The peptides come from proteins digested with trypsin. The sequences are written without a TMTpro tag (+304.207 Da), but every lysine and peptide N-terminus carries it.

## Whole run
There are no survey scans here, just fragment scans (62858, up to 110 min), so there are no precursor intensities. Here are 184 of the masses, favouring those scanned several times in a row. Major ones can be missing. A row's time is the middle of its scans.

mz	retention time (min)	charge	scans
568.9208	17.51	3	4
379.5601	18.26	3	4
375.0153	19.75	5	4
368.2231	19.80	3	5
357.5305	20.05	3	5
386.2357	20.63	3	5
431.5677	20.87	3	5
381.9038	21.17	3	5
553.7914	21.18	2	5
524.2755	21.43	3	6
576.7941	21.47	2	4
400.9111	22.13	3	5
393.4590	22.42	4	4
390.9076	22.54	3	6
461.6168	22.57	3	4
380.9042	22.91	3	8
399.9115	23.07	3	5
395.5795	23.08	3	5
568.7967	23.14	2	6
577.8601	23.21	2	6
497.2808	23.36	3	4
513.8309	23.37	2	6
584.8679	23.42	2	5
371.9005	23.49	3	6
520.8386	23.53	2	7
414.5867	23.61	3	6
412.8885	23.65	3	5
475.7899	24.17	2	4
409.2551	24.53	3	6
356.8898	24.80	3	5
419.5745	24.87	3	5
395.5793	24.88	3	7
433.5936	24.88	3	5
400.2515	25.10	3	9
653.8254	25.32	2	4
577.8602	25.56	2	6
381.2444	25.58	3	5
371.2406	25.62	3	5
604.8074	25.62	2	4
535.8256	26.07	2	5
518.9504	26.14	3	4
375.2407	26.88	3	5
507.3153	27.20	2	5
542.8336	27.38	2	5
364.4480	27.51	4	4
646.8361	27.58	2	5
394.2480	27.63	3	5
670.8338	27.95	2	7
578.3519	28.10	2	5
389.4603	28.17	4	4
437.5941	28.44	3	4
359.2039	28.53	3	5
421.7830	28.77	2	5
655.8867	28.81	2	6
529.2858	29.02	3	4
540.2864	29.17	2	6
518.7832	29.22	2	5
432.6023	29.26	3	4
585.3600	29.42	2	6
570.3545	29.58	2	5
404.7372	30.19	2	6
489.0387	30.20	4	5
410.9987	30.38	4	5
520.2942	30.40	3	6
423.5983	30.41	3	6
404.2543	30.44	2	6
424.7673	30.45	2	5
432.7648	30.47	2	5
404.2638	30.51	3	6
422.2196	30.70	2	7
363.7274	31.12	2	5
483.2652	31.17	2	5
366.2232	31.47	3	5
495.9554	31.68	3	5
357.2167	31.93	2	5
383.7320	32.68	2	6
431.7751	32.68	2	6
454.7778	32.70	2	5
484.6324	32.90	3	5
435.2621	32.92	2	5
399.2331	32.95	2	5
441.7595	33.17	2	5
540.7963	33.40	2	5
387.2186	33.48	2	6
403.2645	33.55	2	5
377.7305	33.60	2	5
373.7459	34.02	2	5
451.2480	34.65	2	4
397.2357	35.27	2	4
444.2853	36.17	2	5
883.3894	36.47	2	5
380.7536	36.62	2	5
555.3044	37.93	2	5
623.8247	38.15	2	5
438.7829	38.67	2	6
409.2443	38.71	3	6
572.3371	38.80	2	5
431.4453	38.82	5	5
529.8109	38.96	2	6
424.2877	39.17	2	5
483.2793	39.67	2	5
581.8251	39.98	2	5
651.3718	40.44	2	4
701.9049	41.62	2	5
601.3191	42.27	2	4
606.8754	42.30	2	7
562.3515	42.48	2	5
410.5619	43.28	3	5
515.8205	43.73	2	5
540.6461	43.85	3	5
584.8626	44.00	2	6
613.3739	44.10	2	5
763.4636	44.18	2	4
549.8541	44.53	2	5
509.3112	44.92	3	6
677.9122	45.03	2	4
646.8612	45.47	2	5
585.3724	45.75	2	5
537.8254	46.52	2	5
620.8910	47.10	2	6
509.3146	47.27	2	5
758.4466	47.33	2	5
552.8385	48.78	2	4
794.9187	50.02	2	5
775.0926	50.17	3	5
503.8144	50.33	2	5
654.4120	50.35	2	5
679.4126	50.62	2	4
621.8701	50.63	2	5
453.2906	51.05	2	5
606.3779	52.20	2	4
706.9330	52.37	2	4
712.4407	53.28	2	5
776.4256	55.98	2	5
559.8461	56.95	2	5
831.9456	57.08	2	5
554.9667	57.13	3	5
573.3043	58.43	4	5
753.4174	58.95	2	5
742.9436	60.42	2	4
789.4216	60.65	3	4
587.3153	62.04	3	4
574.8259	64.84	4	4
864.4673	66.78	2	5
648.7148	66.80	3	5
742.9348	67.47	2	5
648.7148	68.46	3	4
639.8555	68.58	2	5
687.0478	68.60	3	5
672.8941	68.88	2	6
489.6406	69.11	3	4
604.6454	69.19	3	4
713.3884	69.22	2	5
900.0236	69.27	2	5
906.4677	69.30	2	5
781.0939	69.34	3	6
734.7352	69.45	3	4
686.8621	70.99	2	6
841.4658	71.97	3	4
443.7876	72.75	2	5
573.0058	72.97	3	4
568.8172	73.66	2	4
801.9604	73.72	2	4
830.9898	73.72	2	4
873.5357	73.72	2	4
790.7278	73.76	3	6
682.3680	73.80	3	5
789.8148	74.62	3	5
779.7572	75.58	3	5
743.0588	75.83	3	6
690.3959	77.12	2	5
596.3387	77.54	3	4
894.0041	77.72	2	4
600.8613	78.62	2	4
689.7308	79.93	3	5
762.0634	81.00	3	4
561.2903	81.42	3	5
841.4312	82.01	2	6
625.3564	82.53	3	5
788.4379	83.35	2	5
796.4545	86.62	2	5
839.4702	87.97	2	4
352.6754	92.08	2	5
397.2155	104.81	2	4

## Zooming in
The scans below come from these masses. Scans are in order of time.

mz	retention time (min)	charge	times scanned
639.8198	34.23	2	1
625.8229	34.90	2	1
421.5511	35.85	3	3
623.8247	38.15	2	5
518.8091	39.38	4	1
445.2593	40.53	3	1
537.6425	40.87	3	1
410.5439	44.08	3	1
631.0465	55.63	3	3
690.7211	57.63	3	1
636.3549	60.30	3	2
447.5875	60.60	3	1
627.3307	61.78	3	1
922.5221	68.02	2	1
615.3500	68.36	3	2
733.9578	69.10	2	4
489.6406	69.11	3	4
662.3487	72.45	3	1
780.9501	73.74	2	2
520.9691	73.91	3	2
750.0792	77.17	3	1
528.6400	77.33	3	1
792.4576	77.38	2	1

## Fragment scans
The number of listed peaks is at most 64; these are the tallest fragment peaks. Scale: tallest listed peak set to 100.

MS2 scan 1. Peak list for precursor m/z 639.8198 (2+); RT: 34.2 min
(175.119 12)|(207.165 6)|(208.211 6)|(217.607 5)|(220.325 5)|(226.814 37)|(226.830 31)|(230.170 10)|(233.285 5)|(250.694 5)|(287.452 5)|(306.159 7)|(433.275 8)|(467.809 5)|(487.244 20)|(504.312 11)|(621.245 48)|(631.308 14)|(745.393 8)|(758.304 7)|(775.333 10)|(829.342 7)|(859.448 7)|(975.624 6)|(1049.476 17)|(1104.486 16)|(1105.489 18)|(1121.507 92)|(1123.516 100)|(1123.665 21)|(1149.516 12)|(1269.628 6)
Peak annotations:
mz,ion
175.119,y1 +R
306.159,y2 +M
775.333,y5 +HW[Dioxidation]N
433.275,b1 +Q
504.312,b2 +A
859.448,b4 +HW[Dioxidation]
487.244,b5++ +N
621.245,y4-NH3
758.304,y5-NH3
829.342,y6-NH3
631.308,parent-NH3++
Sequence: QAHW[Dioxidation]NMR - 0.90

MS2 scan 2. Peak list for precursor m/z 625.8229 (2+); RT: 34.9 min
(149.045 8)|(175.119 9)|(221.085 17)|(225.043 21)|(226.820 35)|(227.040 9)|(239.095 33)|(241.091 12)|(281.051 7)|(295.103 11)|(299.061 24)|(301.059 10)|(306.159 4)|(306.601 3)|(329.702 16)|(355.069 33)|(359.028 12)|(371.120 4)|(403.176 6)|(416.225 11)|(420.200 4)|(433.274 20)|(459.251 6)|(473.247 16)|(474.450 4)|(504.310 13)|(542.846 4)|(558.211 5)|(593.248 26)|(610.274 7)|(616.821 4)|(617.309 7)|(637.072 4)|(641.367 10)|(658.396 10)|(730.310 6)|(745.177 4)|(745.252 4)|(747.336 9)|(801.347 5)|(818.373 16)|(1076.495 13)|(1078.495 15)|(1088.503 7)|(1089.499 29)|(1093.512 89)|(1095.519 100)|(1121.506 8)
Relative to scan 1, this peptide measures about 27.99 Da lighter. Recurring here: that scan's b1, b2, y1 and y2. Shifted by that mass, divided by the ion's charge: scan 1's b5++ to 473.247, y5 to 747.336.
Peak annotations:
mz,ion
175.119,y1 +R
306.159,y2 +M
420.200,y3 +N
610.274,y4 +W[Trp->Kynurenin]
747.336,y5 +H
818.373,y6 +A
433.274,b1 +Q
504.310,b2 +A
641.367,b3 +H
416.225,b4++ +W[Trp->Kynurenin]
473.247,b5++ +N
403.176,y3-NH3
593.248,y4-NH3
730.310,y5-NH3
801.347,y6-NH3
616.821,parent-H2O++
617.309,parent-NH3++
Sequence: QAHW[Trp->Kynurenin]NMR - 0.90

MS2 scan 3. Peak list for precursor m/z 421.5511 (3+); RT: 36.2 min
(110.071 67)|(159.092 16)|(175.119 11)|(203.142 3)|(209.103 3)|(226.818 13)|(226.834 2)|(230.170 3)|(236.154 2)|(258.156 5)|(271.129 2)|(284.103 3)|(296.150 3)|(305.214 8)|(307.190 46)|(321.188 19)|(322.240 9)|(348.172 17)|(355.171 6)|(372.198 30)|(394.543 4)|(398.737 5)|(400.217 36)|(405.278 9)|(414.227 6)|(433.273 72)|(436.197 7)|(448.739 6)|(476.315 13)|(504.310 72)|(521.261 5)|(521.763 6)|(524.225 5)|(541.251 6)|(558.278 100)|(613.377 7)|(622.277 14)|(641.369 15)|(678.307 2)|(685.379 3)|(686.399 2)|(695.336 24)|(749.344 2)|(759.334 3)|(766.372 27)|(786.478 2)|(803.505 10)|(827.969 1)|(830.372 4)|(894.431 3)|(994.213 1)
Against scan 2, this peptide measures about 12.00 Da heavier. Shared peaks include that scan's b1, b2, b3 and y1. Moved by the same mass: that scan's y4 to 622.277, y5 to 759.334, y6 to 830.372.
Peak annotations:
mz,ion
175.119,y1 +R
436.197,y3 +NM[Oxidation]
622.277,y4 +W
759.334,y5 +H
830.372,y6 +A
433.273,b1 +Q
504.310,b2 +A
641.369,b3 +H
321.188,b3++
414.227,b4++ +W
258.156,y2-CH4SO
372.198,y3-CH4SO
558.278,y4-CH4SO
695.336,y5-CH4SO
766.372,y6-CH4SO
405.278,a1
476.315,a2
613.377,a3
400.217,parent-CH4SO+++
209.103,int AH
110.071,H immonium
159.092,W immonium
305.214,intact tag
Sequence: QAHWNM[Oxidation]R - 0.99

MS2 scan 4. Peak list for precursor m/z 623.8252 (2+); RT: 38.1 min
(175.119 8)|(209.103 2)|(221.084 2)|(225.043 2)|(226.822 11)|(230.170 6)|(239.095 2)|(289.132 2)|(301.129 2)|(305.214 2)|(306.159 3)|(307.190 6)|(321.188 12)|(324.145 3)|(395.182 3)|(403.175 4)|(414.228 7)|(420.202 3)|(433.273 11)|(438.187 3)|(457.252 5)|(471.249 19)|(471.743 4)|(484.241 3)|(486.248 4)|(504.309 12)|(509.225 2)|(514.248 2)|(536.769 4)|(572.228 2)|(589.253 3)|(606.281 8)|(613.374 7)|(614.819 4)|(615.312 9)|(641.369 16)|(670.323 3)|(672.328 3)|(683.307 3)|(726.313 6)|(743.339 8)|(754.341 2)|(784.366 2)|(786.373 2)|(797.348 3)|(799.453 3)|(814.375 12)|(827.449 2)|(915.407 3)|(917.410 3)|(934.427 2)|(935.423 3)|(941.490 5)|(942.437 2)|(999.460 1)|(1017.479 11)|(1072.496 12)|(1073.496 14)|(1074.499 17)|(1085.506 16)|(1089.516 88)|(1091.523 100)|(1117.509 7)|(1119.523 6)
Relative to scan 2, this peptide measures about 4.00 Da lighter. Shared peaks include scan 2's b1, b2, b3, y1, y2 and y3. Moved by the same mass, divided by the ion's charge: scan 2's b4++ to 414.228, b5++ to 471.249, y4 to 606.281, y5 to 743.339, y6 to 814.375.
Peak annotations:
mz,ion
175.119,y1 +R
306.159,y2 +M
420.202,y3 +N
606.281,y4 +W
743.339,y5 +H
814.375,y6 +A
433.273,b1 +Q
504.309,b2 +A
641.369,b3 +H
827.449,b4 +W
414.228,b4++
941.490,b5 +N
471.249,b5++
536.769,b6++ +M
289.132,y2-NH3
403.175,y3-NH3
589.253,y4-NH3
726.313,y5-NH3
797.348,y6-NH3
613.374,a3
799.453,a4
614.819,parent-H2O++
615.312,parent-NH3++
395.182,int AHW
438.187,int HWN
509.225,int AHWN
305.214,intact tag
Sequence: QAHWNMR - 0.99

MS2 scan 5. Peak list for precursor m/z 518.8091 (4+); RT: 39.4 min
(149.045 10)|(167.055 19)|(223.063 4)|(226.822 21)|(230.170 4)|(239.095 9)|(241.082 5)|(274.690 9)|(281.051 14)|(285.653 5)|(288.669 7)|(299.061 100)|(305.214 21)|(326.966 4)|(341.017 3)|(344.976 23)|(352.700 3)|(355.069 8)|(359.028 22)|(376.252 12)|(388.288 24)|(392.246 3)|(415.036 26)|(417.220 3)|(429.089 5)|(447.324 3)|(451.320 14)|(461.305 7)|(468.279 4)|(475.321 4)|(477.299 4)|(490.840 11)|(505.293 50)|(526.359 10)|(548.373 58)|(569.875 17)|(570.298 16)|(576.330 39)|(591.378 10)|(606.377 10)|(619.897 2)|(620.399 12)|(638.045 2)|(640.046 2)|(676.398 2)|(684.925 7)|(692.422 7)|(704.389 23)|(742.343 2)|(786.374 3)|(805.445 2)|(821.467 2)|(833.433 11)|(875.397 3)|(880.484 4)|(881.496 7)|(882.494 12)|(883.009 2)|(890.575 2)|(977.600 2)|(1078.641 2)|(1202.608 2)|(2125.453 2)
Peak annotations:
mz,ion
451.320,y1 +K
548.373,y2 +P
274.690,y2++
490.840,y3++ +K
526.359,y4++ +A
569.875,y5++ +S
620.399,y6++ +T
684.925,y7++ +E
376.252,b1 +A
505.293,b2 +E
576.330,b3 +A
704.389,b4 +Q
833.433,b5 +E
477.299,a2
676.398,a4
591.378,int SAK
692.422,int TSAK
305.214,intact tag
Sequence: AEAQETSAKPK - 0.99

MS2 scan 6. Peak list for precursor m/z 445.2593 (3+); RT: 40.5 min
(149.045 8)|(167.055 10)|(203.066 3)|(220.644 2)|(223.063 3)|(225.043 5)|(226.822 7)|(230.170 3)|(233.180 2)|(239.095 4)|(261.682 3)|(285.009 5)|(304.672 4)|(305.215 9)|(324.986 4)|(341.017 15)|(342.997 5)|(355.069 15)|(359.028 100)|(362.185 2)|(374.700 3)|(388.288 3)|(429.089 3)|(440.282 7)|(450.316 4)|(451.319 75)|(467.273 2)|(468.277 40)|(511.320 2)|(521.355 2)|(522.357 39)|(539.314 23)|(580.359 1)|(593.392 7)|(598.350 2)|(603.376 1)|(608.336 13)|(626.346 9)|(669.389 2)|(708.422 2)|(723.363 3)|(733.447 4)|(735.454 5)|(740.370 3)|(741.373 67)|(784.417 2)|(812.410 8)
Peak annotations:
mz,ion
451.319,y1 +K
522.357,y2 +A
261.682,y2++
593.392,y3 +A
708.422,y4 +D
468.277,b1 +Y
539.314,b2 +A
626.346,b3 +S
741.373,b4 +D
812.410,b5 +A
608.336,b3-H2O
723.363,b4-H2O
440.282,a1
511.320,a2
598.350,a3
784.417,a5
203.066,int SD
305.215,intact tag
Sequence: YASDAAK - 0.99

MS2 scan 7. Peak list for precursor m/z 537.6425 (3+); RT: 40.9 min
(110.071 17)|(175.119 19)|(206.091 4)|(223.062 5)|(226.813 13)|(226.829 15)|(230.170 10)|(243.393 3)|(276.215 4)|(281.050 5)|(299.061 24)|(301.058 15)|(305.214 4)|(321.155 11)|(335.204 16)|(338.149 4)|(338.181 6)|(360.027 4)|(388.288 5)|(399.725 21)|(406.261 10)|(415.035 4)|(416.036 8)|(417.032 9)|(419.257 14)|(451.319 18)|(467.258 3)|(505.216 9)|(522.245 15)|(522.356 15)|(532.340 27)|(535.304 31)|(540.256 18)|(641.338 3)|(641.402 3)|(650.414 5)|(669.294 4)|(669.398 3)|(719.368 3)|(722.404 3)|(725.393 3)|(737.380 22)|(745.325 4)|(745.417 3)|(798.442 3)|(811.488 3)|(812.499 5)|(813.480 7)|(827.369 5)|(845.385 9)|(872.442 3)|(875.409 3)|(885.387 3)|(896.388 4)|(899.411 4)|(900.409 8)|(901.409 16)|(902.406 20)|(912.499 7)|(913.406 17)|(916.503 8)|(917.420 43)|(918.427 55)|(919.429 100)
Peak annotations:
mz,ion
451.319,y1 +K
522.356,y2 +A
650.414,y3 +Q
813.480,y4 +Y
419.257,b1 +N
532.340,b2 +I
669.398,b3 +H
335.204,b3++
798.442,b4 +E
399.725,b4++
641.402,a3
110.071,H immonium
305.214,intact tag
Sequence: NIHEYQAK - 0.50; else NLHEYQAK - 0.50
The sequence fits with Ile and with Leu.

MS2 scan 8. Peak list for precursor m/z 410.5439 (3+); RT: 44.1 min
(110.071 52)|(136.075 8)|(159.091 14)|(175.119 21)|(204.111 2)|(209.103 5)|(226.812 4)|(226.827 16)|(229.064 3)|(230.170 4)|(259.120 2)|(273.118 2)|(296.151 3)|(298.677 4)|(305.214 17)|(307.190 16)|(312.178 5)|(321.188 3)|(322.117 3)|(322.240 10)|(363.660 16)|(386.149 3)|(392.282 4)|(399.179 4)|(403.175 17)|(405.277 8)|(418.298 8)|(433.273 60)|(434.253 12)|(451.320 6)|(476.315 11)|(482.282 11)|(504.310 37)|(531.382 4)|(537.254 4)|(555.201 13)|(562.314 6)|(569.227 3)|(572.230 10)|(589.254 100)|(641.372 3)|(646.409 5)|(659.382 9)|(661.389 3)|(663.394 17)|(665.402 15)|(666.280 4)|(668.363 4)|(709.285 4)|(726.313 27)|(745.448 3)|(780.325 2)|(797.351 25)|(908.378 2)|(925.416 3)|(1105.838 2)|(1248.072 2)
Against scan 4, this peptide measures about 17.03 Da lighter. The peaks in common include that scan's b1, b2, b3 and y1. Shifted by that mass: scan 4's y3 to 403.175, y4 to 589.254, y5 to 726.313, y6 to 797.351.
Peak annotations:
mz,ion
175.119,y1 +R
403.175,y3 +N[Ammonia-loss]M
589.254,y4 +W
726.313,y5 +H
363.660,y5++
797.351,y6 +A
399.179,y6++
433.273,b1 +Q
504.310,b2 +A
641.372,b3 +H
321.188,b3++
386.149,y3-NH3
572.230,y4-NH3
709.285,y5-NH3
780.325,y6-NH3
405.277,a1
476.315,a2
209.103,int AH
229.064,int N[Ammonia-loss]M
110.071,H immonium
159.091,W immonium
305.214,intact tag
Sequence: QAHWN[Ammonia-loss]MR - 0.70

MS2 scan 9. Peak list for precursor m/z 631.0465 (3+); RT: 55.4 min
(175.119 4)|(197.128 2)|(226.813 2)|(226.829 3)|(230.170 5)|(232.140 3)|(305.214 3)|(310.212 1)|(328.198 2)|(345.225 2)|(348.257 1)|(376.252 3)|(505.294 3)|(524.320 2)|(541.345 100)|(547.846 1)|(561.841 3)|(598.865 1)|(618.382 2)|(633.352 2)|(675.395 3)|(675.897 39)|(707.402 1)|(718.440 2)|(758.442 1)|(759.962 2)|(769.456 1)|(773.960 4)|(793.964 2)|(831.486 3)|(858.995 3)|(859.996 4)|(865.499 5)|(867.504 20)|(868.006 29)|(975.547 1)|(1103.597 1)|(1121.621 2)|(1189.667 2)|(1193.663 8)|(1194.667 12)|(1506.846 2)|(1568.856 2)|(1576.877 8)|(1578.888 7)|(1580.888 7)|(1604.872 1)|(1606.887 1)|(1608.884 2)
Peak annotations:
mz,ion
175.119,y1 +R
232.140,y2 +G
345.225,y3 +I
541.345,y5 +PV
769.456,y7 +LD
758.442,y11++
376.252,b1 +A
505.294,b2 +E
633.352,b3 +Q
561.841,b5++ +GK
618.382,b6++ +L
675.897,b7++ +D
773.960,b9++ +PV
328.198,y3-NH3
524.320,y5-NH3
348.257,a1
197.128,int PV
310.212,int PVI
718.440,int GKLD
305.214,intact tag
Sequence: AEQGKLDPVIGR - 0.99

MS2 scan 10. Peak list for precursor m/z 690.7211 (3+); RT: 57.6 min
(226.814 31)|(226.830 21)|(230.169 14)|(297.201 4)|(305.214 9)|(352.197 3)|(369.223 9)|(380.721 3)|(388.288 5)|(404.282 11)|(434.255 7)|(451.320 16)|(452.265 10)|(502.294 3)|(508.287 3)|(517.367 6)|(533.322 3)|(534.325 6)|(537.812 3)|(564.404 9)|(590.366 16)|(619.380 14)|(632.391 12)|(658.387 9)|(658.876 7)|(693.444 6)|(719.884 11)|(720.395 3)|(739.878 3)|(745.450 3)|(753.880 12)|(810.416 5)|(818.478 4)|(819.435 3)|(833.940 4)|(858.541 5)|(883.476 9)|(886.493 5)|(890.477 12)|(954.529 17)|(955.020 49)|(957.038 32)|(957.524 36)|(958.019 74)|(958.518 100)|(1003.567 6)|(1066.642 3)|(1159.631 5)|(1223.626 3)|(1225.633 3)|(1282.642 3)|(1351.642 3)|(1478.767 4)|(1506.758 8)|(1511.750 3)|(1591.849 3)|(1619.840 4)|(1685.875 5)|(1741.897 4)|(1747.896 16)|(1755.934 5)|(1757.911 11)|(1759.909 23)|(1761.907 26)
Peak annotations:
mz,ion
451.320,y1 +K
564.404,y2 +L
693.444,y3 +E
719.884,y10++
833.940,y12++ +ID
404.282,b1 +V
517.367,b2 +I
632.391,b3 +D
452.265,b5++ +RD
1159.631,b8 +QAG
1506.758,b11 +SME
753.880,b11++
1619.840,b12 +L
810.416,b12++
886.493,b5-NH3
1591.849,a12
305.214,intact tag
Sequence: VIDRDQAGSMELK - 0.99
Looks chimeric with: EVLEDLHAGKPPR, 3+, precursor 690.40. Ions: y3 369.223, b2 533.322, y5 858.541, b5 890.477, b6 1003.567, y7 1066.642

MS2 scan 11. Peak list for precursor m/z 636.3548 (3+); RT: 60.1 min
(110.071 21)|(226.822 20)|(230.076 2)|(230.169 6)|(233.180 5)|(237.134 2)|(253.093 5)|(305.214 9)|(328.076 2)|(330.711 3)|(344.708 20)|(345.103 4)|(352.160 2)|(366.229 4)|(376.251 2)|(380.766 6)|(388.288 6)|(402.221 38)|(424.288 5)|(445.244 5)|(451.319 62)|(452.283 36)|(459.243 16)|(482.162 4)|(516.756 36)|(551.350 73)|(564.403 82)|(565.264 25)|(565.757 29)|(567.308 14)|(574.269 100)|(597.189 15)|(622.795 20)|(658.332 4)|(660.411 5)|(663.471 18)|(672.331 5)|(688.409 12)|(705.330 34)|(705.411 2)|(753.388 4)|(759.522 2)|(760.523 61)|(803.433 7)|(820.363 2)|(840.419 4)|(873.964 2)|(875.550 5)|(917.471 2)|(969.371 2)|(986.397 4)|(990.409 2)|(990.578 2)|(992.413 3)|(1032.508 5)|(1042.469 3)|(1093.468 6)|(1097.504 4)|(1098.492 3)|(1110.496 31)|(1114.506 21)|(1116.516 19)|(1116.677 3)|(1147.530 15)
Peak annotations:
mz,ion
451.319,y1 +K
564.403,y2 +L
663.471,y3 +V
760.523,y4 +P
380.766,y4++
875.550,y5 +D
990.578,y6 +D
452.283,b1 +F
551.350,b2 +V
688.409,b3 +H
344.708,b3++
803.433,b4 +D
402.221,b4++
917.471,b5 +N
459.243,b5++
1032.508,b6 +D
516.756,b6++
1147.530,b7 +D
574.269,b7++
622.795,b8++ +P
672.331,b9++ +V
565.264,b7-H2O++
565.757,b7-NH3++
424.288,a1
660.411,a3
230.076,int DN
237.134,int VH
253.093,int HD
345.103,int DND
352.160,int VHD
482.162,int HDND
110.071,H immonium
305.214,intact tag
Sequence: FVHDNDDPVLK - 0.99

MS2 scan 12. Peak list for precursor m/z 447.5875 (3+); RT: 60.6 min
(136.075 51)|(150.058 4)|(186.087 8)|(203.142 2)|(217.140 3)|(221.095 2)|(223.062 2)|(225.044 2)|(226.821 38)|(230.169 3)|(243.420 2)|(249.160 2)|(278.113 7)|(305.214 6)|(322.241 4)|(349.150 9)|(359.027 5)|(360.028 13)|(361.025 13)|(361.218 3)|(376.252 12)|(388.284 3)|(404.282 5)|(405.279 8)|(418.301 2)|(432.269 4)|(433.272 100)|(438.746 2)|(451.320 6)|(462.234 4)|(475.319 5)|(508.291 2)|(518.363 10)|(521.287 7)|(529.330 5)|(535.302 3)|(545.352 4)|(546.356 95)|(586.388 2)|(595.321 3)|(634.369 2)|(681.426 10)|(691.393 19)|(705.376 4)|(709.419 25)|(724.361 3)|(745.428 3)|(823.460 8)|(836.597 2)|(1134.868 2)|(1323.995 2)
Peak annotations:
mz,ion
361.218,y3 +VSR
508.291,y4 +F
595.321,y5 +S
724.361,y6 +E
404.282,b1 +V
475.319,b2 +A
546.356,b3 +A
518.363,a3
305.214,intact tag
Sequence: VAAAESFVSR - 0.99

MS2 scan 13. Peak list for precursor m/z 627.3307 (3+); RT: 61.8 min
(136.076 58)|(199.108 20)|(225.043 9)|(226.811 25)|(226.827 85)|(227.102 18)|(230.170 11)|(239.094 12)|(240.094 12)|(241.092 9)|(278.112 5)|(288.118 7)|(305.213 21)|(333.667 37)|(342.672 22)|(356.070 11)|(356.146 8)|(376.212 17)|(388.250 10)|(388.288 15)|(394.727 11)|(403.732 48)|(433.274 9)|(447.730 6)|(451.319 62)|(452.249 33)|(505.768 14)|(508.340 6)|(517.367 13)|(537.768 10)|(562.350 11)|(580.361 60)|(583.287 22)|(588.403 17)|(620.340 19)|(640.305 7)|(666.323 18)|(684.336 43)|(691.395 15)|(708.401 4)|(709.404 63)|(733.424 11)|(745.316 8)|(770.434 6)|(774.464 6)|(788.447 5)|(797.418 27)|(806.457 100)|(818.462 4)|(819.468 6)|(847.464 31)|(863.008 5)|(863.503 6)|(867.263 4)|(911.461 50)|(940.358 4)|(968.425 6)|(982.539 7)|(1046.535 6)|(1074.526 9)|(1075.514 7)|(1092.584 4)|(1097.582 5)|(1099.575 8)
Peak annotations:
mz,ion
451.319,y1 +K
580.361,y2 +E
709.404,y3 +E
806.457,y4 +P
403.732,y4++
452.249,b1 +M[Oxidation]
583.287,b2 +M
684.336,b3 +T
797.418,b4 +L
911.461,b5 +N
1074.526,b6 +Y
562.350,y2-H2O
691.395,y3-H2O
788.447,y4-H2O
394.727,y4-H2O++
620.340,b3-CH4SO
666.323,b3-H2O
733.424,b4-CH4SO
847.464,b5-CH4SO
1046.535,a6
199.108,int PE-CO
227.102,int PE
278.112,int NY
356.146,int PEE
136.076,Y immonium
305.213,intact tag
Sequence: M[Oxidation]MTLNYPEEK - 0.98

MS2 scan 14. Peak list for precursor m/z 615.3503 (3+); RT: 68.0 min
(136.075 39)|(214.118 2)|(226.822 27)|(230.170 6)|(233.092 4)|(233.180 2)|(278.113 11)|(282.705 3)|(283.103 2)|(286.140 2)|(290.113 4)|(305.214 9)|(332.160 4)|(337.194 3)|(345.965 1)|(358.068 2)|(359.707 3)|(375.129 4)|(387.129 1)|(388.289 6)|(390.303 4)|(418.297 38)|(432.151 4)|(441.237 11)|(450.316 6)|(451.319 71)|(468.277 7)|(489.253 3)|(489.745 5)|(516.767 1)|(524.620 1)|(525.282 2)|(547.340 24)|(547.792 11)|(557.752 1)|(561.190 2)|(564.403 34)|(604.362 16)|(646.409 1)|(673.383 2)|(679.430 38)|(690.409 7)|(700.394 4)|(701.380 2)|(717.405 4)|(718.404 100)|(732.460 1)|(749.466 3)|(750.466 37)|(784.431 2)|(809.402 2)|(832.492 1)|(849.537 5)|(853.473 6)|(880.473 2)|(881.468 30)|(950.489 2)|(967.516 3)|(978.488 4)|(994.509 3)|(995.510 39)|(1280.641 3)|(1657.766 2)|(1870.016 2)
Peak annotations:
mz,ion
451.319,y1 +K
564.403,y2 +I
282.705,y2++
679.430,y3 +D
750.466,y4 +A
849.537,y5 +V
418.297,b1 +L
547.340,b2 +E
604.362,b3 +G
718.404,b4 +N
881.468,b5 +Y
995.510,b6 +N
1280.641,b9 +VAD
732.460,y4-H2O
700.394,b4-H2O
701.380,b4-NH3
978.488,b6-NH3
390.303,a1
690.409,a4
853.473,a5
967.516,a6
214.118,int NV
278.113,int NY
286.140,int VAD
136.075,Y immonium
305.214,intact tag
Sequence: LEGNYNVADIK - 0.99

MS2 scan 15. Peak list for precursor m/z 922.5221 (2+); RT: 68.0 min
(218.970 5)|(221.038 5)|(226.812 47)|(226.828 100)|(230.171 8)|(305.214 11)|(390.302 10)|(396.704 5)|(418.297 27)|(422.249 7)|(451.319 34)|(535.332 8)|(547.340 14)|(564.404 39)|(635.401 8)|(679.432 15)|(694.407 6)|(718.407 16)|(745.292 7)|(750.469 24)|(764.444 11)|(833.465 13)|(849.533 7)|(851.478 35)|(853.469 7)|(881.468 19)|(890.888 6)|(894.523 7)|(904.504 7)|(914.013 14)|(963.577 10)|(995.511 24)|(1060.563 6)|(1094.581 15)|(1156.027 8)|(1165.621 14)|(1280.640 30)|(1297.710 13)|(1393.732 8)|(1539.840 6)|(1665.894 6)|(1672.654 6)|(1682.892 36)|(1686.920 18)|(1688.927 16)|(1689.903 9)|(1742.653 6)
Same neutral mass as scan 14, in a different charge state and at about the same time. The peaks in common include scan 14's b5, b6, b9, y1, y2, y3, y4 and y5.
Peak annotations:
mz,ion
451.319,y1 +K
564.404,y2 +I
679.432,y3 +D
750.469,y4 +A
849.533,y5 +V
963.577,y6 +N
1297.710,y9 +GNY
418.297,b1 +L
547.340,b2 +E
718.407,b4 +GN
881.468,b5 +Y
995.511,b6 +N
1094.581,b7 +V
1165.621,b8 +A
1280.640,b9 +D
1393.732,b10 +I
390.302,a1
853.469,a5
914.013,parent-NH3++
305.214,intact tag
Sequence: LEGNYNVADIK - 0.99

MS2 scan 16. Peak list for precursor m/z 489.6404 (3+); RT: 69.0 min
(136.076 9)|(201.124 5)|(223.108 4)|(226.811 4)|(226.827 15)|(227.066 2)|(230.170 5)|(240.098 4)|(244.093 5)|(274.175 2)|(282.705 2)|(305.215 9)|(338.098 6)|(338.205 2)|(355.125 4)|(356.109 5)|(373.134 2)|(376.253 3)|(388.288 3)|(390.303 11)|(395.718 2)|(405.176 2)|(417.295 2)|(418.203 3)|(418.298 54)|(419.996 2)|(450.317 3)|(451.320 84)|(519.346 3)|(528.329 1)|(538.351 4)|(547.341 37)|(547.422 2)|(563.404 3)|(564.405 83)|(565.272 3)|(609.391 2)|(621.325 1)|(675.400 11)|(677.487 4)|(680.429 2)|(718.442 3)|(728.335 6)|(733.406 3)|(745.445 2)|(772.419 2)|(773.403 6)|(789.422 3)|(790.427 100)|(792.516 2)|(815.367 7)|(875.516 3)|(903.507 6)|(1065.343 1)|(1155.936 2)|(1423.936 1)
Peak annotations:
mz,ion
451.320,y1 +K
564.405,y2 +L
282.705,y2++
677.487,y3 +I
792.516,y4 +D
418.298,b1 +I
547.341,b2 +E
675.400,b3 +Q
790.427,b4 +D
903.507,b5 +I
772.419,b4-H2O
773.403,b4-NH3
390.303,a1
519.346,a2
875.516,a5
244.093,int QD
355.125,int EQD-H2O
373.134,int EQD
305.215,intact tag
Sequence: IEQDILK - 0.95

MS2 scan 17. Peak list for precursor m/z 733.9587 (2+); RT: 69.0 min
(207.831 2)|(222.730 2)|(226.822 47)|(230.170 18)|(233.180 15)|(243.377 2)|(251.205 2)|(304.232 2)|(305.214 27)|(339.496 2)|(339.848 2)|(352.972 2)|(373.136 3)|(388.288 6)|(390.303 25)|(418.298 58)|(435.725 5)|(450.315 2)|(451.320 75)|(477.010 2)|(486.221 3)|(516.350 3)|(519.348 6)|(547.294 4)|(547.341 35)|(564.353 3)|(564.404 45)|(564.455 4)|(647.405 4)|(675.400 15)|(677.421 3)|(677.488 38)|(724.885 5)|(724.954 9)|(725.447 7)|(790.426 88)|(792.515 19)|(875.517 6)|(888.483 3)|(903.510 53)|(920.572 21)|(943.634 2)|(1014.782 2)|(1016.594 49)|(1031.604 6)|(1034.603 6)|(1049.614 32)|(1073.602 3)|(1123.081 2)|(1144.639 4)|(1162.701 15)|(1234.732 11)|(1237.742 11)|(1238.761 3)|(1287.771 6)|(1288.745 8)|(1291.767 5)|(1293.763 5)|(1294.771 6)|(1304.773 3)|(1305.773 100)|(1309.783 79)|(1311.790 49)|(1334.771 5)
Same neutral mass as scan 16, in a different charge state and at about the same time. The peaks in common include scan 16's b2, b3, b4, b5, y1, y2, y3 and y4.
Peak annotations:
mz,ion
451.320,y1 +K
564.404,y2 +L
677.488,y3 +I
792.515,y4 +D
920.572,y5 +Q
1049.614,y6 +E
418.298,b1 +I
547.341,b2 +E
675.400,b3 +Q
790.426,b4 +D
903.510,b5 +I
1016.594,b6 +L
1031.604,y6-H2O
390.303,a1
519.348,a2
647.405,a3
875.517,a5
724.954,parent-H2O++
725.447,parent-NH3++
373.136,int EQD
486.221,int EQDI
305.214,intact tag
Sequence: IEQDILK - 0.95

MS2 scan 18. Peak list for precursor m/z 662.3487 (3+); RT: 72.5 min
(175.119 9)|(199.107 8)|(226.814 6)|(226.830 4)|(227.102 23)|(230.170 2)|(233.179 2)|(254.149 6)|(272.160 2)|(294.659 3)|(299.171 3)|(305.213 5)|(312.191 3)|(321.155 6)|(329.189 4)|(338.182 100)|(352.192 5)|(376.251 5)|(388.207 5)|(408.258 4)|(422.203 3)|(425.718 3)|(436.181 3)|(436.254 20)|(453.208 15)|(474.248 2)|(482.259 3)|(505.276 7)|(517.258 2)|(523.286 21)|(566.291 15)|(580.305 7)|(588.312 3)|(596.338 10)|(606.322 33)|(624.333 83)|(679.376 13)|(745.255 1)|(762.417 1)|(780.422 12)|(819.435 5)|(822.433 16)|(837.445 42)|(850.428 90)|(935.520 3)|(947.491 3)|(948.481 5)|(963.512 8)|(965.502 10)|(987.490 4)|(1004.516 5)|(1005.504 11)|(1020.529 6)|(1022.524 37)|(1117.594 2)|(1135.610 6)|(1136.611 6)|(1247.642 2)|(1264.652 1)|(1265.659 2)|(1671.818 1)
Peak annotations:
mz,ion
175.119,y1 +R
338.182,y2 +Y
453.208,y3 +D
566.291,y4 +I
679.376,y5 +L
780.422,y6 +T
837.445,y7 +G
965.502,y8 +Q
1022.524,y9 +G
1135.610,y10 +I
1264.652,y11 +E
436.254,b1 +M
523.286,b2 +S
624.333,b3 +T
850.428,b5 +PE
963.512,b6 +I
1020.529,b7 +G
321.155,y2-NH3
436.181,y3-NH3
762.417,y6-H2O
819.435,y7-H2O
947.491,y8-H2O
948.481,y8-NH3
474.248,y8-H2O++
1004.516,y9-H2O
1005.504,y9-NH3
1117.594,y10-H2O
505.276,b2-H2O
606.322,b3-H2O
408.258,a1
596.338,a3
822.433,a5
935.520,a6
199.107,int TP
227.102,int PE
254.149,int GTL-H2O
272.160,int GTL
299.171,int IGQ
305.213,intact tag
1136.611,y10 M+1
1265.659,y11 M+1
Sequence: MSTPEIGQGTLIDYR - 0.99

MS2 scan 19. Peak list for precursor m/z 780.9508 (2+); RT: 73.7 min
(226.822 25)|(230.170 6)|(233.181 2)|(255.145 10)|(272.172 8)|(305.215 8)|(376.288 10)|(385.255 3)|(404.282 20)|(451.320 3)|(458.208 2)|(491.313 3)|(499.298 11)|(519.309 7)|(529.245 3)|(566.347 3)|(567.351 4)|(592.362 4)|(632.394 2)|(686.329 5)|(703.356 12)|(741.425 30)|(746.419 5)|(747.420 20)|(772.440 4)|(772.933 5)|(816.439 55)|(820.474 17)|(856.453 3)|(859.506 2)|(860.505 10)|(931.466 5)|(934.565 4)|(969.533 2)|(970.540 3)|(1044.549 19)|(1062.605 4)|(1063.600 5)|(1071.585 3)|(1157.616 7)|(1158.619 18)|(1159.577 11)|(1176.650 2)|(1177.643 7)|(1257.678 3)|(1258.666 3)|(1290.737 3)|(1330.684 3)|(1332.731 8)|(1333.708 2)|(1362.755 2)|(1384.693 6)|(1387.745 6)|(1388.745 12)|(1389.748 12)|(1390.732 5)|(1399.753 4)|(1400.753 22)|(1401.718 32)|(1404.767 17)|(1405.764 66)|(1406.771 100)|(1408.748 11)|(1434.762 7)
Peak annotations:
mz,ion
272.172,y2 +PR
385.255,y3 +L
499.298,y4 +N
741.425,y6 +LE
856.453,y7 +D
969.533,y8 +L
1157.616,y10 +ST
404.282,b1 +V
491.313,b2 +S
592.362,b3 +T
820.474,b5 +LD
1062.605,b7 +LE
1176.650,b8 +N
255.145,y2-NH3
376.288,a1
772.440,parent-NH3++
305.215,intact tag
Sequence: VSTLDLENLPR - 0.99
Looks chimeric with: VDLDLPTMQAR, 2+, precursor 781.93. Ions: b2 519.309, b3 632.394, y6 703.356, b4 747.420, y7 816.439, b5 860.505, y8 931.466, y9 1044.549, y10 1159.577, b10 1388.745

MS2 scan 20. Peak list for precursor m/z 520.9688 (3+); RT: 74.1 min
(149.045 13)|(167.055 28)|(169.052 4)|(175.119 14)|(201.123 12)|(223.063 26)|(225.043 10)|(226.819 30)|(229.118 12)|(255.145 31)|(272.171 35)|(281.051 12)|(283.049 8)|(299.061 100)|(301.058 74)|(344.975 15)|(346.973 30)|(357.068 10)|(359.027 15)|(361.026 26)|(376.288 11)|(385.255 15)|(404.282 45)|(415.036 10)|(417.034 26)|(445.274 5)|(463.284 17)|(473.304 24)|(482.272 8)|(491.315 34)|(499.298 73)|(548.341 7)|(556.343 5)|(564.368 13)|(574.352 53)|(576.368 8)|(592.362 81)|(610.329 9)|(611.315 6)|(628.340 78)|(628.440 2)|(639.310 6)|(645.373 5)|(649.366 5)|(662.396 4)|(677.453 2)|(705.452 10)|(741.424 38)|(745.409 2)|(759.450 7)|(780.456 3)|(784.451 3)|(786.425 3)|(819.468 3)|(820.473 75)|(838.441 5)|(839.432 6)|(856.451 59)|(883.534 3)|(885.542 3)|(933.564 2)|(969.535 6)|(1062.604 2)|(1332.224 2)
Same neutral mass as scan 19, in a different charge state and at about the same time. Recurring here: scan 19's b5, b7, y2, y3, y4, y6, y7 and y8.
Peak annotations:
mz,ion
175.119,y1 +R
272.171,y2 +P
385.255,y3 +L
499.298,y4 +N
628.340,y5 +E
741.424,y6 +L
856.451,y7 +D
969.535,y8 +L
404.282,b1 +V
491.315,b2 +S
592.362,b3 +T
705.452,b4 +L
820.473,b5 +D
933.564,b6 +L
1062.604,b7 +E
255.145,y2-NH3
482.272,y4-NH3
610.329,y5-H2O
611.315,y5-NH3
838.441,y7-H2O
839.432,y7-NH3
473.304,b2-H2O
574.352,b3-H2O
376.288,a1
564.368,a3
677.453,a4
201.123,int LD-CO
229.118,int LD
Sequence: VSTLDLENLPR - 0.99

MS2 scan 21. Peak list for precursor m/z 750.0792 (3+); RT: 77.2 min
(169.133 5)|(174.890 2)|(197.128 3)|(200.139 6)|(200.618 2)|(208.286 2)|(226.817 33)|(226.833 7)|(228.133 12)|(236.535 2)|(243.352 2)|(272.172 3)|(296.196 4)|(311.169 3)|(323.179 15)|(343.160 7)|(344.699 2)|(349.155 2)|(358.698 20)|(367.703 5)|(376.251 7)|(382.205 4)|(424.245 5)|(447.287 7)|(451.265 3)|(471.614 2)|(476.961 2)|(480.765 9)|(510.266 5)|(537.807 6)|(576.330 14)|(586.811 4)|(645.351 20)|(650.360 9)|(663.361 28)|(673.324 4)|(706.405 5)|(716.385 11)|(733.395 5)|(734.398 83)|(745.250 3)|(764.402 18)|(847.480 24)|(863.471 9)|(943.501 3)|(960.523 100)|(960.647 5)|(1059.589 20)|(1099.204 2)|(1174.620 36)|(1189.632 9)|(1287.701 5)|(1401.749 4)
Peak annotations:
mz,ion
451.265,y3 +YIR
650.360,y5 +AQ
764.402,y6 +N
863.471,y7 +V
960.523,y8 +P
480.765,y8++
1059.589,y9 +V
1174.620,y10 +D
1287.701,y11 +I
1401.749,y12 +N
376.251,b1 +A
447.287,b2 +A
576.330,b3 +E
663.361,b4 +S
734.398,b5 +A
847.480,b6 +L
1189.632,b9 +NID
645.351,b4-H2O
716.385,b5-H2O
706.405,a5
169.133,int VP-CO
197.128,int VP
200.139,int LN-CO
228.133,int LN
296.196,int VPV
311.169,int PVN
343.160,int NID
382.205,int PVNA
510.266,int PVNAQ
673.324,int PVNAQY
Sequence: AAESALNIDVPVNAQYIR - 0.99

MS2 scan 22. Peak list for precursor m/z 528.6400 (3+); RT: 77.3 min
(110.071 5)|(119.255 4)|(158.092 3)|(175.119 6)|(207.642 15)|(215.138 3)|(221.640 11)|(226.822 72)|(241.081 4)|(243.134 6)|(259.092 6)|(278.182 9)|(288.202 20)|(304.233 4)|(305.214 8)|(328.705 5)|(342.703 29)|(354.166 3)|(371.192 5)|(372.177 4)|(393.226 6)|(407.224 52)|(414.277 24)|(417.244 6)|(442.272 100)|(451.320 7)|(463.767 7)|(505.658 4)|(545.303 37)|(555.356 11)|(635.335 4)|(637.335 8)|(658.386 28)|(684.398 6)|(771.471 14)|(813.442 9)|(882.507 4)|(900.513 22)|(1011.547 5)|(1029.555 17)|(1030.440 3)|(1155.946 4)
Peak annotations:
mz,ion
175.119,y1 +R
288.202,y2 +L
417.244,y3 +E
545.303,y4 +Q
658.386,y5 +I
771.471,y6 +L
900.513,y7 +E
1029.555,y8 +E
442.272,b1 +H
221.640,b1++
555.356,b2 +I
278.182,b2++
684.398,b3 +E
342.703,b3++
813.442,b4 +E
407.224,b4++
463.767,b5++ +L
158.092,y1-NH3
882.507,y7-H2O
1011.547,y8-H2O
414.277,a1
215.138,int IE-CO
241.081,int EE-H2O
243.134,int IE
259.092,int EE
354.166,int IEE-H2O
371.192,int IQE
372.177,int IEE
110.071,H immonium
305.214,intact tag
Sequence: HIEELIQELR - 0.99

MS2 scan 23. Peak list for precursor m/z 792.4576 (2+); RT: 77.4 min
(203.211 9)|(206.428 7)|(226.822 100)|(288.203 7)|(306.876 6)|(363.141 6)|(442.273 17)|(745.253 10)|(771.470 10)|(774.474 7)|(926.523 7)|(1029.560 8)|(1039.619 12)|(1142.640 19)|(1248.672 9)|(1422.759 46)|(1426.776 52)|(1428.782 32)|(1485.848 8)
Same neutral mass as scan 22, at another charge and at about the same time. Recurring here: that scan's b1, y2, y6 and y8.
Peak annotations:
mz,ion
288.203,y2 +LR
771.470,y6
1029.560,y8 +EE
1142.640,y9 +I
442.273,b1 +H
926.523,b5
1039.619,b6 +I
Sequence: HIEELIQELR - 0.99

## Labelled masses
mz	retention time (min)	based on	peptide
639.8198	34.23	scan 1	QAHW[Dioxidation]NMR
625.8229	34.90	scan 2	QAHW[Trp->Kynurenin]NMR
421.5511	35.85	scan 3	QAHWNM[Oxidation]R
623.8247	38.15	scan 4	QAHWNMR
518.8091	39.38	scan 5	AEAQETSAKPK
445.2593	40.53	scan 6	YASDAAK
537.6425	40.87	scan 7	NIHEYQAK (I or L uncertain)
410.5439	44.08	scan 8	QAHWN[Ammonia-loss]MR (uncertain)
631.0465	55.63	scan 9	AEQGKLDPVIGR
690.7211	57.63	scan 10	VIDRDQAGSMELK
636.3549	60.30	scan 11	FVHDNDDPVLK
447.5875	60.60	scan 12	VAAAESFVSR
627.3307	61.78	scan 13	M[Oxidation]MTLNYPEEK
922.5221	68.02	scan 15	LEGNYNVADIK
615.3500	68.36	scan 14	LEGNYNVADIK
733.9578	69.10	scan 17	IEQDILK
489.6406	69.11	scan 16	IEQDILK
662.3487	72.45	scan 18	MSTPEIGQGTLIDYR
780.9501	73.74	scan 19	VSTLDLENLPR
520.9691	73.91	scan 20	VSTLDLENLPR
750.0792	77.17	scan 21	AAESALNIDVPVNAQYIR
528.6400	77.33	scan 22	HIEELIQELR
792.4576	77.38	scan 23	HIEELIQELR